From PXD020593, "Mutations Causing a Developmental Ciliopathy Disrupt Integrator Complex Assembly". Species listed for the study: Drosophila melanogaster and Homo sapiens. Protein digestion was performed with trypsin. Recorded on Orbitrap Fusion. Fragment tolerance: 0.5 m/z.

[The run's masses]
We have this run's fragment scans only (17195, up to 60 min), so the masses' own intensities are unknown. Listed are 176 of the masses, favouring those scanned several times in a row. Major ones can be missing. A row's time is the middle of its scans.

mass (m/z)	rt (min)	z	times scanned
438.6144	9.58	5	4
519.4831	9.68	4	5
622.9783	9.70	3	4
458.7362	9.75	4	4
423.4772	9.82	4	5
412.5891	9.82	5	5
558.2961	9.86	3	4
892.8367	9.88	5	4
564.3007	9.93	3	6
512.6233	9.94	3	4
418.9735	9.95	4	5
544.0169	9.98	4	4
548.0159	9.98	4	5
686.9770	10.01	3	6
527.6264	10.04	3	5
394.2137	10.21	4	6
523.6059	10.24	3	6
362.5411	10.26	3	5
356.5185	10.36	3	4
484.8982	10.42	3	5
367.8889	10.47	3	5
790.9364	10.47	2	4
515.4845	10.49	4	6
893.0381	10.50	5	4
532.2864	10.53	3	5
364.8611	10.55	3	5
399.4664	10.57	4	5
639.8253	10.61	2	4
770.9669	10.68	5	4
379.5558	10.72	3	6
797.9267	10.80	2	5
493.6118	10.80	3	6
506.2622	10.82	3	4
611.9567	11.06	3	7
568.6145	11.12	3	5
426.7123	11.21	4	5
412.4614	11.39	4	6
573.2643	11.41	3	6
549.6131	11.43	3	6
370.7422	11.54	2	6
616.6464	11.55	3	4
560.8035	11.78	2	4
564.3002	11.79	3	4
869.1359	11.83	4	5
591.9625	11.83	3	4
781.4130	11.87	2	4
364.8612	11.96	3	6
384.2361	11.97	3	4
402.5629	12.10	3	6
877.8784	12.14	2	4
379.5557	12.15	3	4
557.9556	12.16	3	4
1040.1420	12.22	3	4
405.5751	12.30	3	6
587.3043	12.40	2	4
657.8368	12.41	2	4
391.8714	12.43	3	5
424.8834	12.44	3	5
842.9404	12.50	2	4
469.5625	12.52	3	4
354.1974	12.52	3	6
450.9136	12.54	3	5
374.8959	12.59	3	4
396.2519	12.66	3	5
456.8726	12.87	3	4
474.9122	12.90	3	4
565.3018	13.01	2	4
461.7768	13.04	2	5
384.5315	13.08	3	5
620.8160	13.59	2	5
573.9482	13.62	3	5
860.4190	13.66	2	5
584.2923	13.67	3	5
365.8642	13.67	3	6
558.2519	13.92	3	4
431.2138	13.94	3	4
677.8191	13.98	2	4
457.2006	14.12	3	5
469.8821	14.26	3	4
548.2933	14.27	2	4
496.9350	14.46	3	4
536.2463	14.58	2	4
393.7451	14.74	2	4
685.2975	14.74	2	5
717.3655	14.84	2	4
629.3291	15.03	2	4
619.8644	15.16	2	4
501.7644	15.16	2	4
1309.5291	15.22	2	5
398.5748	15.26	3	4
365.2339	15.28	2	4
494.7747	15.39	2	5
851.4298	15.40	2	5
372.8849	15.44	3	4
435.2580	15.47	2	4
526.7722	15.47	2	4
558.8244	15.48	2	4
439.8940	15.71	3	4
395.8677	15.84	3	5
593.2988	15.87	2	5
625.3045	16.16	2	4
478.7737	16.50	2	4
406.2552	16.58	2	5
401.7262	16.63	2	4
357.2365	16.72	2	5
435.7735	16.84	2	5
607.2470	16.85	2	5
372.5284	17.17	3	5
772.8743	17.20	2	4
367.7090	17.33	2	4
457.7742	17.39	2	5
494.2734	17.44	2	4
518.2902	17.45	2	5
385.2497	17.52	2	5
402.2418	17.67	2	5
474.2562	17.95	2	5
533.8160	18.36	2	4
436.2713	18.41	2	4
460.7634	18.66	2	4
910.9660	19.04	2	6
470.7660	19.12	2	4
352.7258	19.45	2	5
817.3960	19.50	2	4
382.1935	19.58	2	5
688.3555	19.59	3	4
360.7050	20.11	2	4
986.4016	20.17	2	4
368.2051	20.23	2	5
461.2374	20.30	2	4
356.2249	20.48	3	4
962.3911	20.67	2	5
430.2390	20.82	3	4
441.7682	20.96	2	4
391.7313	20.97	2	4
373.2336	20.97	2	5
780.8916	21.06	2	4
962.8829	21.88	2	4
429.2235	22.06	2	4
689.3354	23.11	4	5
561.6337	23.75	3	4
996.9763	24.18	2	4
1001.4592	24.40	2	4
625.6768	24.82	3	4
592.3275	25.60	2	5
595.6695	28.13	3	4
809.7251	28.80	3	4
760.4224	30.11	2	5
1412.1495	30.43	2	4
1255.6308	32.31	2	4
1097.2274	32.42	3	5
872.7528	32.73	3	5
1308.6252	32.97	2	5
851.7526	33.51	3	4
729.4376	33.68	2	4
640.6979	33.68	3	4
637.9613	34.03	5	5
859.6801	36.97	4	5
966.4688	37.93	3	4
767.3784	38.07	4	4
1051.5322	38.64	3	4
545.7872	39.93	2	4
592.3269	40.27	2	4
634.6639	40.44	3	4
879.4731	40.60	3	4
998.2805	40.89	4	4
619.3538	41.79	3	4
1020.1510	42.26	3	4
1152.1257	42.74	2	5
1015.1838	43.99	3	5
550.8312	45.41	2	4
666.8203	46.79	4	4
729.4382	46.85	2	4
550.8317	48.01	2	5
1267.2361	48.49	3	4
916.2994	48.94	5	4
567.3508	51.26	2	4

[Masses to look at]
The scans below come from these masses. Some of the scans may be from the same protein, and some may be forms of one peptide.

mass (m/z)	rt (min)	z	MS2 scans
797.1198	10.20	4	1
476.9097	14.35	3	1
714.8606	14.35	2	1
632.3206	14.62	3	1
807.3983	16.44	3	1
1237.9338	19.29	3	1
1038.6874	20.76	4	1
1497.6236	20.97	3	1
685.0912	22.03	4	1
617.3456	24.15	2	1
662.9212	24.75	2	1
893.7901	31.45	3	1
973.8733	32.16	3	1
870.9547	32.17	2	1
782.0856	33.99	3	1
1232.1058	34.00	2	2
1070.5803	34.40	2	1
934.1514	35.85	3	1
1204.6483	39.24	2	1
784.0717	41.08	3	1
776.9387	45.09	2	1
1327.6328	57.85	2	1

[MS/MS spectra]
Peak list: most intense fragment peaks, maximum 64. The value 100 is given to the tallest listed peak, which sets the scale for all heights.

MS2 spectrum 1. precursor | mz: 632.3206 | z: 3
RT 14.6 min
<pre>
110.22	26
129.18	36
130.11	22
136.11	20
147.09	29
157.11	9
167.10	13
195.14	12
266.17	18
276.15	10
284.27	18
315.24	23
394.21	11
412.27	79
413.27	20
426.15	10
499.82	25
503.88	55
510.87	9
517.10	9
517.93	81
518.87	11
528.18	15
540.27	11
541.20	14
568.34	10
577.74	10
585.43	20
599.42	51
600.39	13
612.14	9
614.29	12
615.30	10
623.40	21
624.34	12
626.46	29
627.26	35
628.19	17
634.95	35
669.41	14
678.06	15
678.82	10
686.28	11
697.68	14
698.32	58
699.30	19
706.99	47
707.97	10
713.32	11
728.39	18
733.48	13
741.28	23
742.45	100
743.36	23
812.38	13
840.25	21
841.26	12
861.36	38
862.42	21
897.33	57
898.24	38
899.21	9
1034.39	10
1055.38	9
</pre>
Interpreted peaks:
ion	m/z
y1 +K	147.09
y3 +PA	315.24
y4 +P	412.27
y6 +GA	540.27
y7 +S	627.26
y8 +A	698.32
y9 +Y	861.36
y10^2 +H	499.82
y11 +G	1055.38
y11^2	528.18
y12^2 +V	577.74
b4	426.15
b5 +D	541.20
b7 +SL	741.28
b9 +VG	897.33
b10 +H	1034.39
b10^2	517.93
b11^2 +Y	599.42
b12^2 +A	634.95
b14^2 +SG	706.99
b15^2 +A	742.45
y4-H2O	394.21
b15-H2O^2	733.48
a7	713.32
a1 or y1-H2O	129.18
y14^2 or b13^2	678.06
a8 or y17-H2O^2	812.38
Y immonium	136.11
y4+i	413.27
y8+i	699.30
y9+i	862.42
b9+i	898.24
Match: RPGDDSLVGHYASGAPPAK
Match confidence: 99%
From: Paired amphipathic helix protein Sin3a (Sin3A, A0A0B4K765)

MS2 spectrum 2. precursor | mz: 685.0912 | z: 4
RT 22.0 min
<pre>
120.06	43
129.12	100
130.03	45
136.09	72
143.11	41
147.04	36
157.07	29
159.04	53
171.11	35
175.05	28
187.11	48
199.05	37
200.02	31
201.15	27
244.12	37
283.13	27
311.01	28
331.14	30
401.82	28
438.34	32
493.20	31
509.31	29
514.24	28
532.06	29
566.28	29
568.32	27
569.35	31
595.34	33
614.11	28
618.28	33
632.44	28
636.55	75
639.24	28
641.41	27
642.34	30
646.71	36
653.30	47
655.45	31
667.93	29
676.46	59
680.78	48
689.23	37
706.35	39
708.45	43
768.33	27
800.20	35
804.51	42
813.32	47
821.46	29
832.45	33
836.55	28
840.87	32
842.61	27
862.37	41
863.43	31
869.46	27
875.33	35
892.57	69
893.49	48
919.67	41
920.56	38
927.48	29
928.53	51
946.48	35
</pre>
Interpreted peaks:
ion	m/z
y1 +K	147.04
y2 +P	244.12
y8	875.33
y14^2	813.32
y15^2 +V	862.37
b9	800.20
y1-H2O	129.12
b3-NH3	311.01
prec-H2O^4	680.78
F immonium	120.06
Match: QAQDTAGAGVDVEIKLEHPADFSNPK
Match confidence: 90%
From: Paired amphipathic helix protein Sin3a (Sin3A, A0A0B4K765)

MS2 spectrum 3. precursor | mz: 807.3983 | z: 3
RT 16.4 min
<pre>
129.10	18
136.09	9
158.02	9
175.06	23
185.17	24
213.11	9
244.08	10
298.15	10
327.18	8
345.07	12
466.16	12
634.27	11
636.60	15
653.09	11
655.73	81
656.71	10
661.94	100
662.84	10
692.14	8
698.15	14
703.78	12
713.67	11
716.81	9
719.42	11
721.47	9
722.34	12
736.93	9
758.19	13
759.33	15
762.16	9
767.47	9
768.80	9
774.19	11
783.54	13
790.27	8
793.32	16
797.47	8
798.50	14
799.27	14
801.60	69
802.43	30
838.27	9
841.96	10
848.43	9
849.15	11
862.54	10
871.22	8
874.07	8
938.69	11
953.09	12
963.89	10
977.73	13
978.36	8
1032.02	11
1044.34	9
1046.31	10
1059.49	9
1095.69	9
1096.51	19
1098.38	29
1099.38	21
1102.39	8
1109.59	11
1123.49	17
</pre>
Interpreted peaks:
ion	m/z
y1 +R	175.06
y3 +YQ	466.16
y4^2 +E	298.15
y6 +NE	838.27
y10^2	661.94
y11^2 +D	719.42
y13^2 +EE	848.43
y15^3 +IR	655.73
y17^3 +QD	736.93
b2 +LV	213.11
b9	1098.38
b14^2	849.15
b17^2 +EEY	1059.49
b18^2 +Q	1123.49
y1-NH3	158.02
a2	185.17
prec-H2O^3	801.60
Y immonium	136.09
b9+i	1099.38
Match: LVQDIREEDTNRLNEEYQR
Match confidence: 99%
From: General transcription and DNA repair factor IIH helicase subunit XPD (Xpd-RA, D3DMG9)

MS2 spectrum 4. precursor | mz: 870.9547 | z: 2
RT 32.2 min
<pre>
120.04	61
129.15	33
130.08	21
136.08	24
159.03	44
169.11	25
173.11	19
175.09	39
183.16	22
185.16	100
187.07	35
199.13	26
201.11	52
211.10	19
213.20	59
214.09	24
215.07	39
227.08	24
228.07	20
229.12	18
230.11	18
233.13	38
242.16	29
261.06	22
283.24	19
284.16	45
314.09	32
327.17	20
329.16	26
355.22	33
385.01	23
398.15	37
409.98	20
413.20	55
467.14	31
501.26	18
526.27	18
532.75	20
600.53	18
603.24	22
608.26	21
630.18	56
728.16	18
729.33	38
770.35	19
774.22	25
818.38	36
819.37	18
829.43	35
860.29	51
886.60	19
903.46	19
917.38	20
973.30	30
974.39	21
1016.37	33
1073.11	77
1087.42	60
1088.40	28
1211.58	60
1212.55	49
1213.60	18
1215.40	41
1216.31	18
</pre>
Interpreted peaks:
ion	m/z
y1 +R	175.09
y3 +YE	467.14
y4 +Y	630.18
y5 +V	729.33
y6 +M	860.29
y7 +L	973.30
y8 +N	1087.42
y9 +Q	1215.40
y9^2	608.26
b2 +VI	213.20
b3 +A	284.16
b4 +E	413.20
b5 +L	526.27
a2	185.16
Y immonium	136.08
y7+i	974.39
y8+i	1088.40
y9+i	1216.31
Match: VIAELQNLMVYYER
Match confidence: 99%
From: General transcription and DNA repair factor IIH helicase subunit XPD (Xpd-RA, D3DMG9)

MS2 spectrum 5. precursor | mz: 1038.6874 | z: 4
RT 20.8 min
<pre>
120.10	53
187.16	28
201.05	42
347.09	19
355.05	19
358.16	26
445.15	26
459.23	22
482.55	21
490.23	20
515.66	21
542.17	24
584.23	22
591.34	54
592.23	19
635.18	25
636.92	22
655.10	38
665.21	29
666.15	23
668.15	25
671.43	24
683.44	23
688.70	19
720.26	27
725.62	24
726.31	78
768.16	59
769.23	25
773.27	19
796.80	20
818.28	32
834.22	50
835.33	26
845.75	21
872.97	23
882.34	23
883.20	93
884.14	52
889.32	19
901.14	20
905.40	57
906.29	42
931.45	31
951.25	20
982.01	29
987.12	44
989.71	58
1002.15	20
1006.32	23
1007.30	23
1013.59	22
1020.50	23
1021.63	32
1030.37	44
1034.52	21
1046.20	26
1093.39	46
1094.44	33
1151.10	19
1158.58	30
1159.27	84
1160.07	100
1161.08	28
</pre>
Interpreted peaks:
ion	m/z
y4	490.23
y5 +T	591.34
y6 +E	720.26
y7 +N	834.22
y8 +A	905.40
y9 +T	1006.32
y10 +S	1093.39
y18^2	982.01
y19^2 +Q	1046.20
y25^3	931.45
b5	584.23
b6 +A	655.10
b7 +L	768.16
b8 +D	883.20
b9 +F	1030.37
b9^2	515.66
b21^3	796.80
b24^3 +EPS	901.14
y3-H2O	358.16
b14^2 or y21^3	773.27
y16^2 or y24-H2O^3	882.34
b10 or y21^2	1159.27
F immonium	120.10
y5+i	592.23
b7+i	769.23
y7+i	835.33
b8+i	884.14
y8+i	906.29
y10+i	1094.44
Match: THDDDALDFEAEEGEC[Carbamidomethyl]PEQAKEPSPMESTANETNQTK isolated at M+1
Match confidence: 98%
From: FI03239p (Dmel\CG1677, Q9W3R9)

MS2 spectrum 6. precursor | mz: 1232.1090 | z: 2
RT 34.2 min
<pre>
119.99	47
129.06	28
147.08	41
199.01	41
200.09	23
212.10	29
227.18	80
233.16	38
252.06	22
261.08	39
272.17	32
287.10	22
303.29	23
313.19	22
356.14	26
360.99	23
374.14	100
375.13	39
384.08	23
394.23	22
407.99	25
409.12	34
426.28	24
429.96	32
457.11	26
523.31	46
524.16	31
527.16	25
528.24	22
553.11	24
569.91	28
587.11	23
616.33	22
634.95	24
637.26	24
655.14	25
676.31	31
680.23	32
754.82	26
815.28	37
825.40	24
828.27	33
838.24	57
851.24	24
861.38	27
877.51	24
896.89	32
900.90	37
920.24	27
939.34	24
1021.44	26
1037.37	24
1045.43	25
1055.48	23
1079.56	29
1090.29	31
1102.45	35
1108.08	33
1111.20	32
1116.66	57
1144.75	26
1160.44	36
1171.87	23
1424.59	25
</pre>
Interpreted peaks:
ion	m/z
y1 +K	147.08
y3 +YV	409.12
y4 +N	523.31
y7 +ALM	838.24
y18^2	1045.43
b2 +LL	227.18
b3 +F	374.14
b5 +IE	616.33
y1-H2O	129.06
y5-NH3	637.26
b3-H2O	356.14
a2	199.01
F immonium	119.99
Match: LLFIETQDNAETSYALMNYVK
Match confidence: 90%
From: General transcription and DNA repair factor IIH helicase subunit XPD (Xpd-RA, D3DMG9)

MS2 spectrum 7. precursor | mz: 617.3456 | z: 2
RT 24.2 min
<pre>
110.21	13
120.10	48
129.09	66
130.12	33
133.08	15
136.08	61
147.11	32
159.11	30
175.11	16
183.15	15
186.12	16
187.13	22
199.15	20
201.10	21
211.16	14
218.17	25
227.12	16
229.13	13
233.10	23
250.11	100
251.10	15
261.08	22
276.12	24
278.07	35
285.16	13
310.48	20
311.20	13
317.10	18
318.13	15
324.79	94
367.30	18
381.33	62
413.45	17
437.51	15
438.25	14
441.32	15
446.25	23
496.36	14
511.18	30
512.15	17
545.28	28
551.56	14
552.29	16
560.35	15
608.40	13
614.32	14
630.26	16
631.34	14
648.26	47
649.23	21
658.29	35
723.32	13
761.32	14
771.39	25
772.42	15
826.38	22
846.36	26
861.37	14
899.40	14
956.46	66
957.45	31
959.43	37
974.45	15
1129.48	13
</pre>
Interpreted peaks:
ion	m/z
y1 +K	147.11
y2 +A	218.17
y4 +EV	446.25
y5 +V	545.28
y6 +L	658.29
y9 +GQL	956.46
y10^2 +Y	560.35
b2 +NY	278.07
y1-H2O	129.09
y2-NH3	201.10
b2-NH3	261.08
a2	250.11
y3 or b3-H2O	317.10
y7 or b7-NH3	771.39
y8 or b8-H2O	899.40
prec-H2O^2	608.40
Y immonium	136.08
y9+i	957.45
Match: NYGQLLVEVAK
Match confidence: 99%
From: General transcription and DNA repair factor IIH helicase subunit XPD (Xpd-RA, D3DMG9)

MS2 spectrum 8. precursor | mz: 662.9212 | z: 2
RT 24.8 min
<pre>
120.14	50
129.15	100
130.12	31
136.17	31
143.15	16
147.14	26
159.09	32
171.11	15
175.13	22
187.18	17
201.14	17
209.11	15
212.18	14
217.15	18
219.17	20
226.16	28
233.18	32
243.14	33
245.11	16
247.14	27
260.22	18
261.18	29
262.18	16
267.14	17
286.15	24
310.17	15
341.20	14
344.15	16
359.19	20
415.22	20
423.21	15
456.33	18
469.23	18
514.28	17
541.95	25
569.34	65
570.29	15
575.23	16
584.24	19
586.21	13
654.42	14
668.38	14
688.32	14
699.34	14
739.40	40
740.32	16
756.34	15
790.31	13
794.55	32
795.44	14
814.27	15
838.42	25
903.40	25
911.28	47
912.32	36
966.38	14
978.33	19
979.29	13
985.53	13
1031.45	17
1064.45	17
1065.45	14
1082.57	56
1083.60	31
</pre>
Interpreted peaks:
ion	m/z
y1 +K	147.14
y2 +L	260.22
y3 +V	359.19
y5 +PI	569.34
y6 +V	668.38
y7 +A	739.40
y8 +V	838.42
y9 +F	985.53
y10 +P	1082.57
y10^2	541.95
b2 +KN	243.14
b5 +PFV	586.21
b7 +AV	756.34
b9 +PI	966.38
y1-H2O	129.15
y3-H2O	341.20
b2-NH3	226.16
b4-H2O	469.23
F immonium	120.14
y5+i	570.29
y7+i	740.32
y10+i	1083.60
Match: KNPFVAVPIVLK
Match confidence: 99%
From: Paired amphipathic helix protein Sin3a (Sin3A, A0A0B4K765)

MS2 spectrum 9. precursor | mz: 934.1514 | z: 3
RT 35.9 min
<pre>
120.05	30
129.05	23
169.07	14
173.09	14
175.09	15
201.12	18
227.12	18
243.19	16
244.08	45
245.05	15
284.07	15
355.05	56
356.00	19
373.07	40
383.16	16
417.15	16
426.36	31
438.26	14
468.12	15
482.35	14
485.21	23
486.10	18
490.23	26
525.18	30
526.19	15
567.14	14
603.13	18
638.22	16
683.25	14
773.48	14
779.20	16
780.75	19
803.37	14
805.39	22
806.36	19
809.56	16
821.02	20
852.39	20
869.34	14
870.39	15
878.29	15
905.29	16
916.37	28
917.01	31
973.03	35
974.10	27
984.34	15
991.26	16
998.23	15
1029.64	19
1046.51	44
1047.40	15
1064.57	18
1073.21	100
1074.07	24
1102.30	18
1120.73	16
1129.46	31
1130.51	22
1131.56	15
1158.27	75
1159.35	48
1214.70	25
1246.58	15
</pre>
Interpreted peaks:
ion	m/z
y1 +R	175.09
y3 +LE	417.15
y13^2	809.56
y15^2 +TL	916.37
y16^2 +L	973.03
y17^2 +L	1029.64
y18^2 +S	1073.21
y19^2 +I	1129.46
y20^2 +G	1158.27
y21^2 +L	1214.70
b3 +EDQ	373.07
b2-H2O	227.12
b3-H2O	355.05
b4-H2O	468.12
b5-H2O	525.18
b6-H2O	638.22
b3-H2O+i	356.00
Match: EDQLGISLLTLAQLENMEQEKLER
Match confidence: 99%
From: General transcription and DNA repair factor IIH helicase subunit XPD (Xpd-RA, D3DMG9)

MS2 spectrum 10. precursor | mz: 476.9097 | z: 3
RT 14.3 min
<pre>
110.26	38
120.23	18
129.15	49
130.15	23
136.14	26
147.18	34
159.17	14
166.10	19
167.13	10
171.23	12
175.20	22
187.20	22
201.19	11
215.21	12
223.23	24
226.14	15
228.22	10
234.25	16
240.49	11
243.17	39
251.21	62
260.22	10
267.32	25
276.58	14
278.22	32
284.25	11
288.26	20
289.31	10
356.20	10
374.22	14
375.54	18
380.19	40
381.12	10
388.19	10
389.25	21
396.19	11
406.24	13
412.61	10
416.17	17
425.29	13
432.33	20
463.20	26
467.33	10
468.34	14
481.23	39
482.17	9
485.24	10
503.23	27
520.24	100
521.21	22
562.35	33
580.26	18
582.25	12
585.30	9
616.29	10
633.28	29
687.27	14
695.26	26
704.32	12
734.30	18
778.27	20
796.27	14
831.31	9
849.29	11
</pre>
Interpreted peaks:
ion	m/z
y1 +K	147.18
y2 +M	278.22
y3 +Q	406.24
y4 +N	520.24
y5 +I	633.28
y6 +T	734.30
y7 +D	849.29
y7^2	425.29
b2 +IH	251.21
b3 +E	380.19
b4 +T	481.23
b5 +V	580.26
b6 +D	695.26
b7 +T	796.27
y1-H2O	129.15
y3-H2O	388.19
y5-NH3	616.29
b4-H2O	463.20
b5-H2O	562.35
a2	223.23
y4-NH3 or b9-H2O^2	503.23
H immonium	110.26
b3+i	381.12
b4+i	482.17
y4+i	521.21
Match: IHETVDTINQMK
Match confidence: 99%
From: Brahma-associated protein of 60 kDa (Bap60, Q9VYG2)

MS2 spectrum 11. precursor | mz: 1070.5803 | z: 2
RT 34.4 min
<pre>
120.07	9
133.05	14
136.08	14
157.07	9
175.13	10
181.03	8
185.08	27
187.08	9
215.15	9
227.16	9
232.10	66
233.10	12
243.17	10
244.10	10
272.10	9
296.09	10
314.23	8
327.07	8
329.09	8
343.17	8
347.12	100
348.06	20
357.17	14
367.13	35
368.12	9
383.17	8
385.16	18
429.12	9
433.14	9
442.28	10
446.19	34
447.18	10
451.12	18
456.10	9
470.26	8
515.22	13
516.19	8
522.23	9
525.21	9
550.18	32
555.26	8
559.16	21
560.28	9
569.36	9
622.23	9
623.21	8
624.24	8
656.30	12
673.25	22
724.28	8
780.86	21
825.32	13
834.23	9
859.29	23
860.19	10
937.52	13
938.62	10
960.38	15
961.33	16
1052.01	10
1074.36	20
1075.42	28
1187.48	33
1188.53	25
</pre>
Interpreted peaks:
ion	m/z
y1 +R	175.13
y2 +G	232.10
y3 +N[Deamidated]	347.12
y4 +V	446.19
y5 +L	559.16
y6 +N	673.25
y7 +W	859.29
y8 +T	960.38
y9 +N	1074.36
y10 +L	1187.48
b2 +LA	185.08
b4 +LS	385.16
b6 +LG	555.26
y3-H2O	329.09
y4-NH3	429.12
y6-NH3	656.30
b4-H2O	367.13
a4	357.17
a5	470.26
a2 or y1-H2O	157.07
b4-H2O+i	368.12
y4+i	447.18
y5+i	560.28
y7+i	860.19
y10+i	1188.53
Match: LALSLGGNQVLNTWNLVN[Deamidated]GR
Match confidence: 98%
From: Uncharacterized protein (CG12608, C5I7E2)

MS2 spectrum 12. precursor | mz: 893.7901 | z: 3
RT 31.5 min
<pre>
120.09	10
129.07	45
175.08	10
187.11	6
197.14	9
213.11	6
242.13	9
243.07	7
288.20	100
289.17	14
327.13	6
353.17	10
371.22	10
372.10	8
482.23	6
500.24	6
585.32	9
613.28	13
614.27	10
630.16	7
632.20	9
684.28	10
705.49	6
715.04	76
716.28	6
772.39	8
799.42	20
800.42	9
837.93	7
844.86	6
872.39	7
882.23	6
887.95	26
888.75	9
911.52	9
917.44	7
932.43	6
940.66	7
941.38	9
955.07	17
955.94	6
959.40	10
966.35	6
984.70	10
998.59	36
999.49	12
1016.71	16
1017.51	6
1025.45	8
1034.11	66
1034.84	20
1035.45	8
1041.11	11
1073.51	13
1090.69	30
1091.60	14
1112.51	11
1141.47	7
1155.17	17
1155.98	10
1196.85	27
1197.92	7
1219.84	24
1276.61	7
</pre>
Interpreted peaks:
ion	m/z
y1 +R	175.08
y2 +L	288.20
y7	799.42
y10 +PTD	1112.51
y12^2 +C[Carbamidomethyl]R	715.04
y13^2 +D	772.39
y14^2 +M	837.93
y15^2 +F	911.52
y16^2 +S	955.07
y17^2 +S	998.59
y18^2 +A	1034.11
y19^2 +I	1090.69
y20^2 +E	1155.17
y21^2 +E	1219.84
y22^2 +L	1276.61
b2 +KL	242.13
b3 +E	371.22
b4 +E	500.24
b5 +I	613.28
b6 +A	684.28
b16^2	941.38
b21^2	1196.85
b3-H2O	353.17
b4-H2O	482.23
b19-H2O^2	1073.51
a5	585.32
prec-H2O^3	887.95
F immonium	120.09
y7+i	800.42
Match: KLEEIASSFMDC[Carbamidomethyl]RPTDLGLLDLR
Match confidence: 99%
From: Uncharacterized protein (CG12608, C5I7E2)

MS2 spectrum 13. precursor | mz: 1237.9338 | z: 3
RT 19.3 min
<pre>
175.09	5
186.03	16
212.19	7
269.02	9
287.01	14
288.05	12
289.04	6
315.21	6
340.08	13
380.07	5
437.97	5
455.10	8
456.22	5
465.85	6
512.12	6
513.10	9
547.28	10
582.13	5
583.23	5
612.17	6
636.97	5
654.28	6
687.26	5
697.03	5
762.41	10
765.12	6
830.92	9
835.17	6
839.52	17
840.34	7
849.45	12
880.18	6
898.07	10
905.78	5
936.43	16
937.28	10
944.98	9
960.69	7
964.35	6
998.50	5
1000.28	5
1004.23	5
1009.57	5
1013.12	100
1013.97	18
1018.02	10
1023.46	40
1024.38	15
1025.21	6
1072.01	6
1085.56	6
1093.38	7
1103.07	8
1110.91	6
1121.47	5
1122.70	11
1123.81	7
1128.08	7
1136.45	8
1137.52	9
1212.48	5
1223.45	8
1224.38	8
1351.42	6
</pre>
Interpreted peaks:
ion	m/z
y1 +R	175.09
y5	547.28
y7 +SQ	762.41
y8 +S	849.45
y9 +S	936.43
y10 +S	1023.46
y11 +V	1122.70
y12 +T	1223.45
y17^2	839.52
b2 +AN	186.03
b3 +T	287.01
b22^2	1018.02
b33^3	1013.12
b3-H2O	269.02
b4-H2O	340.08
b5-H2O	455.10
b6-NH3	513.10
b7-H2O	583.23
a8	687.26
y9+i	937.28
y11+i	1123.81
Match: ANTADGANTVQIHVTGGGAANNPASAQTVSSSSQTGTIR
Match confidence: 90%
From: Paired amphipathic helix protein Sin3a (Sin3A, A0A0B4K765)

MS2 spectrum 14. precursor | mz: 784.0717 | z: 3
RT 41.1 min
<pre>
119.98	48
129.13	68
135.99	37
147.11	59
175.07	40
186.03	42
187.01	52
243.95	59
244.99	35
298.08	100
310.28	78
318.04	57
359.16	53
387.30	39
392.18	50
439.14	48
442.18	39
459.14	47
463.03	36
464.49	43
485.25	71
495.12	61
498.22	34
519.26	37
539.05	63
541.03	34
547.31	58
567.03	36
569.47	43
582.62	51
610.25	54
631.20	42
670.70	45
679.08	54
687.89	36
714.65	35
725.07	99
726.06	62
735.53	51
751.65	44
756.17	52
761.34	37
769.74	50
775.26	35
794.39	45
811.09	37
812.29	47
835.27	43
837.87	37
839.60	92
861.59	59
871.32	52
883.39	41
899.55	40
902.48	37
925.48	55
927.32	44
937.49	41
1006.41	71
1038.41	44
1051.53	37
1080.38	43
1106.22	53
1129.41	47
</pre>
Interpreted peaks:
ion	m/z
y1 +K	147.11
y2 +Y	310.28
y3 +E	439.14
y6 +LWT	839.60
y8 +QA	1038.41
y12^2	725.07
y14^2 +LI	837.87
b3 +AMD	318.04
b9	902.48
y1-H2O	129.13
a2	175.07
Y immonium	135.99
Match: AMDLSGTLIPAELQALWTEYK
Match confidence: 90%
From: Probable ATP-dependent RNA helicase DDX46 (Prp5, Q9VXW2)

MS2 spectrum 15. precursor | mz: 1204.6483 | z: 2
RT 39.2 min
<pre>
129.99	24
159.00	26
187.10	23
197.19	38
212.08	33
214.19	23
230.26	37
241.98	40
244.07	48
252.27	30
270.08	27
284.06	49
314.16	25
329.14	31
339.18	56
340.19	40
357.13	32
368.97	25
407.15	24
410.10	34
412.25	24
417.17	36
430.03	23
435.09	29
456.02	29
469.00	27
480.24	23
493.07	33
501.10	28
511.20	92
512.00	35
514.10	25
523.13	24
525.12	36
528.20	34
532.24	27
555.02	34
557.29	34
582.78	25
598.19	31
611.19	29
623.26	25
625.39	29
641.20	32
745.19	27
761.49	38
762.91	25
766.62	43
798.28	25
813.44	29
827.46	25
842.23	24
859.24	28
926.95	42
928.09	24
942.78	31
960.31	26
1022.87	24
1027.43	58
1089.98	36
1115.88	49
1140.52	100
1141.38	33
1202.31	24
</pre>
Interpreted peaks:
ion	m/z
y2 +PK	244.07
y3 +L	357.13
y5 +SI	557.29
y9	1027.43
y10 +I	1140.52
b2 +QI	241.98
y1-NH3	129.99
y3-H2O	339.18
b4-H2O	410.10
b5-H2O	511.20
a2	214.19
a3	329.14
a5	501.10
a6	598.19
b5-H2O+i	512.00
y10+i	1141.38
Match: QIDATPADMLLVIC[Carbamidomethyl]PNVSILPK
Match confidence: 90%
From: LD40944p (anon-WO0140519.201, Q7K4G8)

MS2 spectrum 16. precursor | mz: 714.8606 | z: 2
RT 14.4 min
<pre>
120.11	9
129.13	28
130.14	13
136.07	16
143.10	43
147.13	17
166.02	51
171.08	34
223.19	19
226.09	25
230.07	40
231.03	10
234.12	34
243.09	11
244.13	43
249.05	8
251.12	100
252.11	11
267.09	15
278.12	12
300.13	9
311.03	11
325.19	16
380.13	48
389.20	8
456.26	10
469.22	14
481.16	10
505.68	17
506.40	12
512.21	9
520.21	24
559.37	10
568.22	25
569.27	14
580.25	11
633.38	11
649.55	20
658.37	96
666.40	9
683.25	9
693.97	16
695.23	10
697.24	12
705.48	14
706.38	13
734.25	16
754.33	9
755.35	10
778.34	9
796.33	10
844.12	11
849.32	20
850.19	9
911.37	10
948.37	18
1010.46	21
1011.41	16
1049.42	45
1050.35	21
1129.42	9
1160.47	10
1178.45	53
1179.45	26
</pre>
The same neutral mass as scan 10, at another charge and at about the same time. Recurring here: scan 10's b6, b7, y1, y2, y4, y5, y6 and y7.
Interpreted peaks:
ion	m/z
y1 +K	147.13
y2 +M	278.12
y4 +NQ	520.21
y5 +I	633.38
y6 +T	734.25
y7 +D	849.32
y8 +V	948.37
y9 +T	1049.42
y10 +E	1178.45
y11^2 +H	658.37
b2 +IH	251.12
b3 +E	380.13
b4 +T	481.16
b5 +V	580.25
b6 +D	695.23
b7 +T	796.33
y1-H2O	129.13
y10-H2O	1160.47
b7-H2O	778.34
a2	223.19
y7+i	850.19
y9+i	1050.35
y10+i	1179.45
Match: IHETVDTINQMK
Match confidence: 99%
From: Brahma-associated protein of 60 kDa (Bap60, Q9VYG2)

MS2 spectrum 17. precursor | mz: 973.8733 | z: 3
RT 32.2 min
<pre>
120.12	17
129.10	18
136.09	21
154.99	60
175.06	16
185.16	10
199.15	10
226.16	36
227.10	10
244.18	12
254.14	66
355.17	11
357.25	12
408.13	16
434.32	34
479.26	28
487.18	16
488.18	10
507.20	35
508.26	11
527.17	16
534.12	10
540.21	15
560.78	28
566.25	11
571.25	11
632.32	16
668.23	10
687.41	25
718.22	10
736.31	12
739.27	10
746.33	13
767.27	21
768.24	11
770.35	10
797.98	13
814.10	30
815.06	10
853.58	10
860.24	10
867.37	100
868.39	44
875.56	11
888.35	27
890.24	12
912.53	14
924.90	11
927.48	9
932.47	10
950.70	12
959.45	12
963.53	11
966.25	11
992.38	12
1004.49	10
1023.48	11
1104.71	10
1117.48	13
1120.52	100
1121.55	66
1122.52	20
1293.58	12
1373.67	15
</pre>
Interpreted peaks:
ion	m/z
y1 +R	175.06
y6^2	357.25
y7 +G	770.35
y8 +P	867.37
y8^2	434.32
y9 +V	966.25
y10 +G	1023.48
y11 +P	1120.52
y11^2	560.78
y14 +PGV	1373.67
y17^2 +PGV	814.10
y20^2 +AGV	927.48
b5	527.17
b14	1293.58
y8+i	868.39
y11+i	1121.55
Match: TTQPVPGTANVAGVPGVPGVPGVPGPSLLQR
Match confidence: 90%
From: Brahma-associated protein of 60 kDa (Bap60, Q9VYG2)

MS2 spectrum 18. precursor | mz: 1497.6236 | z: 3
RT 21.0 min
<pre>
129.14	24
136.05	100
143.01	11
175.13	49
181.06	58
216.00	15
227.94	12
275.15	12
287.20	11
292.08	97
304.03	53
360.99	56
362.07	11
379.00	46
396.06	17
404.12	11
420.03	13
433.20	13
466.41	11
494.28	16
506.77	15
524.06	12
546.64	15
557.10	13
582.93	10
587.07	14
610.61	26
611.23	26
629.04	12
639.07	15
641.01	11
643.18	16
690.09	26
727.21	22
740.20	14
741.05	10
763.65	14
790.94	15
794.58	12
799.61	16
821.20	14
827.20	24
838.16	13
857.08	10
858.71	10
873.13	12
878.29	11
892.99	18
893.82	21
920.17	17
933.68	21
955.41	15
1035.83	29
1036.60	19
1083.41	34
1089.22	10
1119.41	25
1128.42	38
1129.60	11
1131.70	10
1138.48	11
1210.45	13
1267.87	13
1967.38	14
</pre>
Interpreted peaks:
ion	m/z
y1 +R	175.13
y2 +E	304.03
y5 +GYD	639.07
y6 +T	740.20
y7 +S	827.20
y8 +Q	955.41
y10 +GA	1083.41
y16^2	892.99
y19^2 +TGQ	1035.83
y21^2 +NA	1128.42
y22^2 +Y	1210.45
y23^2 +D	1267.87
b2 +YQ	292.08
b3 +S	379.00
b5 +YS	629.04
b7 +Q[Deamidated]D	873.13
y21-H2O^2	1119.41
b2-NH3	275.15
b3-H2O	360.99
b4-H2O	524.06
b5-H2O or y11^2	611.23
Y immonium	136.05
b3-H2O+i	362.07
Match: YQSYSQ[Deamidated]DYSQQYGSTAVDYNATGQADYSQHGAQSTGYDER
Match confidence: 55%
Not ruled out: YQSYSQDYSQQYGSTAVDYNATGQADYSQHGAQSTGYDER isolated at M+1 (20%); YQSYSQDYSQQYGSTAVDYN[Deamidated]ATGQADYSQHGAQSTGYDER (10%); YQSYSQDYSQQYGSTAVDYNATGQ[Deamidated]ADYSQHGAQSTGYDER (10%)
From: RH13835p (Dmel\CG5746, Q8IGI0)

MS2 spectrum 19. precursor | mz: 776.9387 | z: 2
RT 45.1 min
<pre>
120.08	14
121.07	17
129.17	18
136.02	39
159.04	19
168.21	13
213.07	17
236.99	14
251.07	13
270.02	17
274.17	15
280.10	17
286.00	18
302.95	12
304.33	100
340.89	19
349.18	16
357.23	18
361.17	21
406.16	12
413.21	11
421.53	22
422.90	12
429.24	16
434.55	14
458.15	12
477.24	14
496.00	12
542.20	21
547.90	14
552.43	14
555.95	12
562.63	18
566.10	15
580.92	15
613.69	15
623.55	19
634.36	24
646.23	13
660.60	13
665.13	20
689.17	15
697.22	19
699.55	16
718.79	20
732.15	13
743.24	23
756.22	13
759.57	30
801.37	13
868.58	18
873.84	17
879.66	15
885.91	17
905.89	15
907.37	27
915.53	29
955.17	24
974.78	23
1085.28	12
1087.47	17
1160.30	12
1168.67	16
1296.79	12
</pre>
Interpreted peaks: no ion series assigned
Match: no reliable match

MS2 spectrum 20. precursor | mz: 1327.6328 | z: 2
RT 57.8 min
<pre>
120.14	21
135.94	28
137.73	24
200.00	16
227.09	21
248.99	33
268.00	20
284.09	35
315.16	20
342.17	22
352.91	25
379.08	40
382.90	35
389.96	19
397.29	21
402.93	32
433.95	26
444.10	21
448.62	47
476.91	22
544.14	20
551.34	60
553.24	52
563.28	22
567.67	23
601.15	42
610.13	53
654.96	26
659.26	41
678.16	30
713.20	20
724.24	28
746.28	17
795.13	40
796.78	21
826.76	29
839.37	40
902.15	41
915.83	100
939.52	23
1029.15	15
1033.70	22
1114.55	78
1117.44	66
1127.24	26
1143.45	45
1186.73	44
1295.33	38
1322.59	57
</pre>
Interpreted peaks: no ion series assigned
Match: unassigned

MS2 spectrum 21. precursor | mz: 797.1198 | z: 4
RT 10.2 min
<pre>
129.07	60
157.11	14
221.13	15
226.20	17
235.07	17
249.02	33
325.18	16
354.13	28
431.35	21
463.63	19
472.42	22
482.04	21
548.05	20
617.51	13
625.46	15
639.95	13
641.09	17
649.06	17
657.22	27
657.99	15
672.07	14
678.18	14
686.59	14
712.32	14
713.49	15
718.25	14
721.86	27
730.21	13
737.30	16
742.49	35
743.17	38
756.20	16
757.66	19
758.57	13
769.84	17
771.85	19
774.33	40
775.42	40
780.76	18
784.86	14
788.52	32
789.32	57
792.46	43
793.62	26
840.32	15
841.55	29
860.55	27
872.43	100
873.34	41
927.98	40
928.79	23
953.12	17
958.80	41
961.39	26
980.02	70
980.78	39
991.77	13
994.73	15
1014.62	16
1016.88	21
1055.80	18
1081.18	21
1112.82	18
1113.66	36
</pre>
Interpreted peaks:
ion	m/z
y16^2	774.33
y18^2 +PV	872.43
y22^3	742.49
y29^3	980.02
b2 +M[Oxidation]T	249.02
b9	961.39
b13^2	721.86
b19^3	686.59
y1-H2O	129.07
y9-NH3	840.32
a2	221.13
Match: M[Oxidation]TSGSKPQQPQQQPVPHPSASNSSASGM[Oxidation]SSK
Match confidence: 90%
From: Cyclin-T (CycT, O96433)

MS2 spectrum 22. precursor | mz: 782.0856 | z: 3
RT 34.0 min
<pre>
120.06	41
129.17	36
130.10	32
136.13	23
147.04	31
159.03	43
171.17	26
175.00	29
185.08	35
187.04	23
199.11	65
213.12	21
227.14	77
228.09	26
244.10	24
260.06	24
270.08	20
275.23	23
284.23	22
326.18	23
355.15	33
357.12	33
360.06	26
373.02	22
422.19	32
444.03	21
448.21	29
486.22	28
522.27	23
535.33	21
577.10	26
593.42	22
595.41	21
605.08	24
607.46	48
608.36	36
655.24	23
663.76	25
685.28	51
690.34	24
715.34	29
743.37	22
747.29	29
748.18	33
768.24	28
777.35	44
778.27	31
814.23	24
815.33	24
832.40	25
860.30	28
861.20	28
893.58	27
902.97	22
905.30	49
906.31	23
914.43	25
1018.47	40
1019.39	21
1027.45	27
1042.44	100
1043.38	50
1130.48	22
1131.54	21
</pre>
Interpreted peaks:
ion	m/z
y1 +K	147.04
y2 +I	260.06
y4 +GM	448.21
y5 +E	577.10
y6 +I	690.34
y7 +S	777.35
y8 +Q	905.30
y9 +L	1018.47
y15^2	893.58
b2 +LA	185.08
b9	1027.45
b10^2 +W	607.46
b11^2 +L	663.76
a3	270.08
W immonium	159.03
y8+i	906.31
y9+i	1019.39
Match: LAITC[Carbamidomethyl]PNKEWLLQSIEGMIK
Match confidence: 99%
From: AT28346p (p53, Q8IH92)

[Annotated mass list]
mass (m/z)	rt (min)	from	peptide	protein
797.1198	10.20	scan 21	M[Oxidation]TSGSKPQQPQQQPVPHPSASNSSASGM[Oxidation]SSK	CycT
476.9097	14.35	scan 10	IHETVDTINQMK	Bap60
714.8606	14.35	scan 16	IHETVDTINQMK	Bap60
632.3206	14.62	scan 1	RPGDDSLVGHYASGAPPAK	Sin3A
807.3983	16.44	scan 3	LVQDIREEDTNRLNEEYQR	Xpd-RA
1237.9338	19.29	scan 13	ANTADGANTVQIHVTGGGAANNPASAQTVSSSSQTGTIR	Sin3A
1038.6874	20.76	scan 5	THDDDALDFEAEEGEC[Carbamidomethyl]PEQAKEPSPMESTANETNQTK isolated at M+1	FI03239p (Q9W3R9)
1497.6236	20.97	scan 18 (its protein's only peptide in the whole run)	YQSYSQ[Deamidated]DYSQQYGSTAVDYNATGQADYSQHGAQSTGYDER (modification uncertain)	RH13835p (Q8IGI0) (rests on one peptide)
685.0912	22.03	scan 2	QAQDTAGAGVDVEIKLEHPADFSNPK	Sin3A
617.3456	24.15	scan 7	NYGQLLVEVAK	Xpd-RA
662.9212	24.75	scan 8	KNPFVAVPIVLK	Sin3A
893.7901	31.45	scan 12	KLEEIASSFMDC[Carbamidomethyl]RPTDLGLLDLR	Uncharacterized protein (C5I7E2)
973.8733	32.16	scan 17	TTQPVPGTANVAGVPGVPGVPGVPGPSLLQR	Bap60
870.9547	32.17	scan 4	VIAELQNLMVYYER	Xpd-RA
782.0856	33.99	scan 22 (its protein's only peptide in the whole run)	LAITC[Carbamidomethyl]PNKEWLLQSIEGMIK	p53 (rests on one peptide)
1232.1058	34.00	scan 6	LLFIETQDNAETSYALMNYVK	Xpd-RA
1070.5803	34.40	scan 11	LALSLGGNQVLNTWNLVN[Deamidated]GR	Uncharacterized protein (C5I7E2)
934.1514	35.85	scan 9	EDQLGISLLTLAQLENMEQEKLER	Xpd-RA
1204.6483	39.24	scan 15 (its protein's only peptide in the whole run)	QIDATPADMLLVIC[Carbamidomethyl]PNVSILPK	LD40944p (Q7K4G8) (rests on one peptide)
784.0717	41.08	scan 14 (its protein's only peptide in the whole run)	AMDLSGTLIPAELQALWTEYK	Prp5 (rests on one peptide)
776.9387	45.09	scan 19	unassigned	-
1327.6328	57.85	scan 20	unassigned	-

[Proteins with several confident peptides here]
- Scans 1, 2, 8 and 13: 4 peptides of Paired amphipathic helix protein Sin3a (Sin3A, A0A0B4K765). These scans cover residues 167-205, 881-899, 1173-1184 and 1459-1484 of its 2066 residues.
- Scans 3, 4, 6, 7 and 9: 5 peptides of General transcription and DNA repair factor IIH helicase subunit XPD (Xpd-RA, D3DMG9). These scans cover residues 95-108, 281-299, 531-541, 578-598 and 743-766 of its 781 residues.
- Scans 10, 16 and 17: 2 peptides of Brahma-associated protein of 60 kDa (Bap60, Q9VYG2). These scans cover residues 46-76 and 424-435 of its 515 residues.
- Scans 11 and 12: 2 peptides of Uncharacterized protein (CG12608, C5I7E2). These scans cover residues 145-164 and 294-316 of its 443 residues.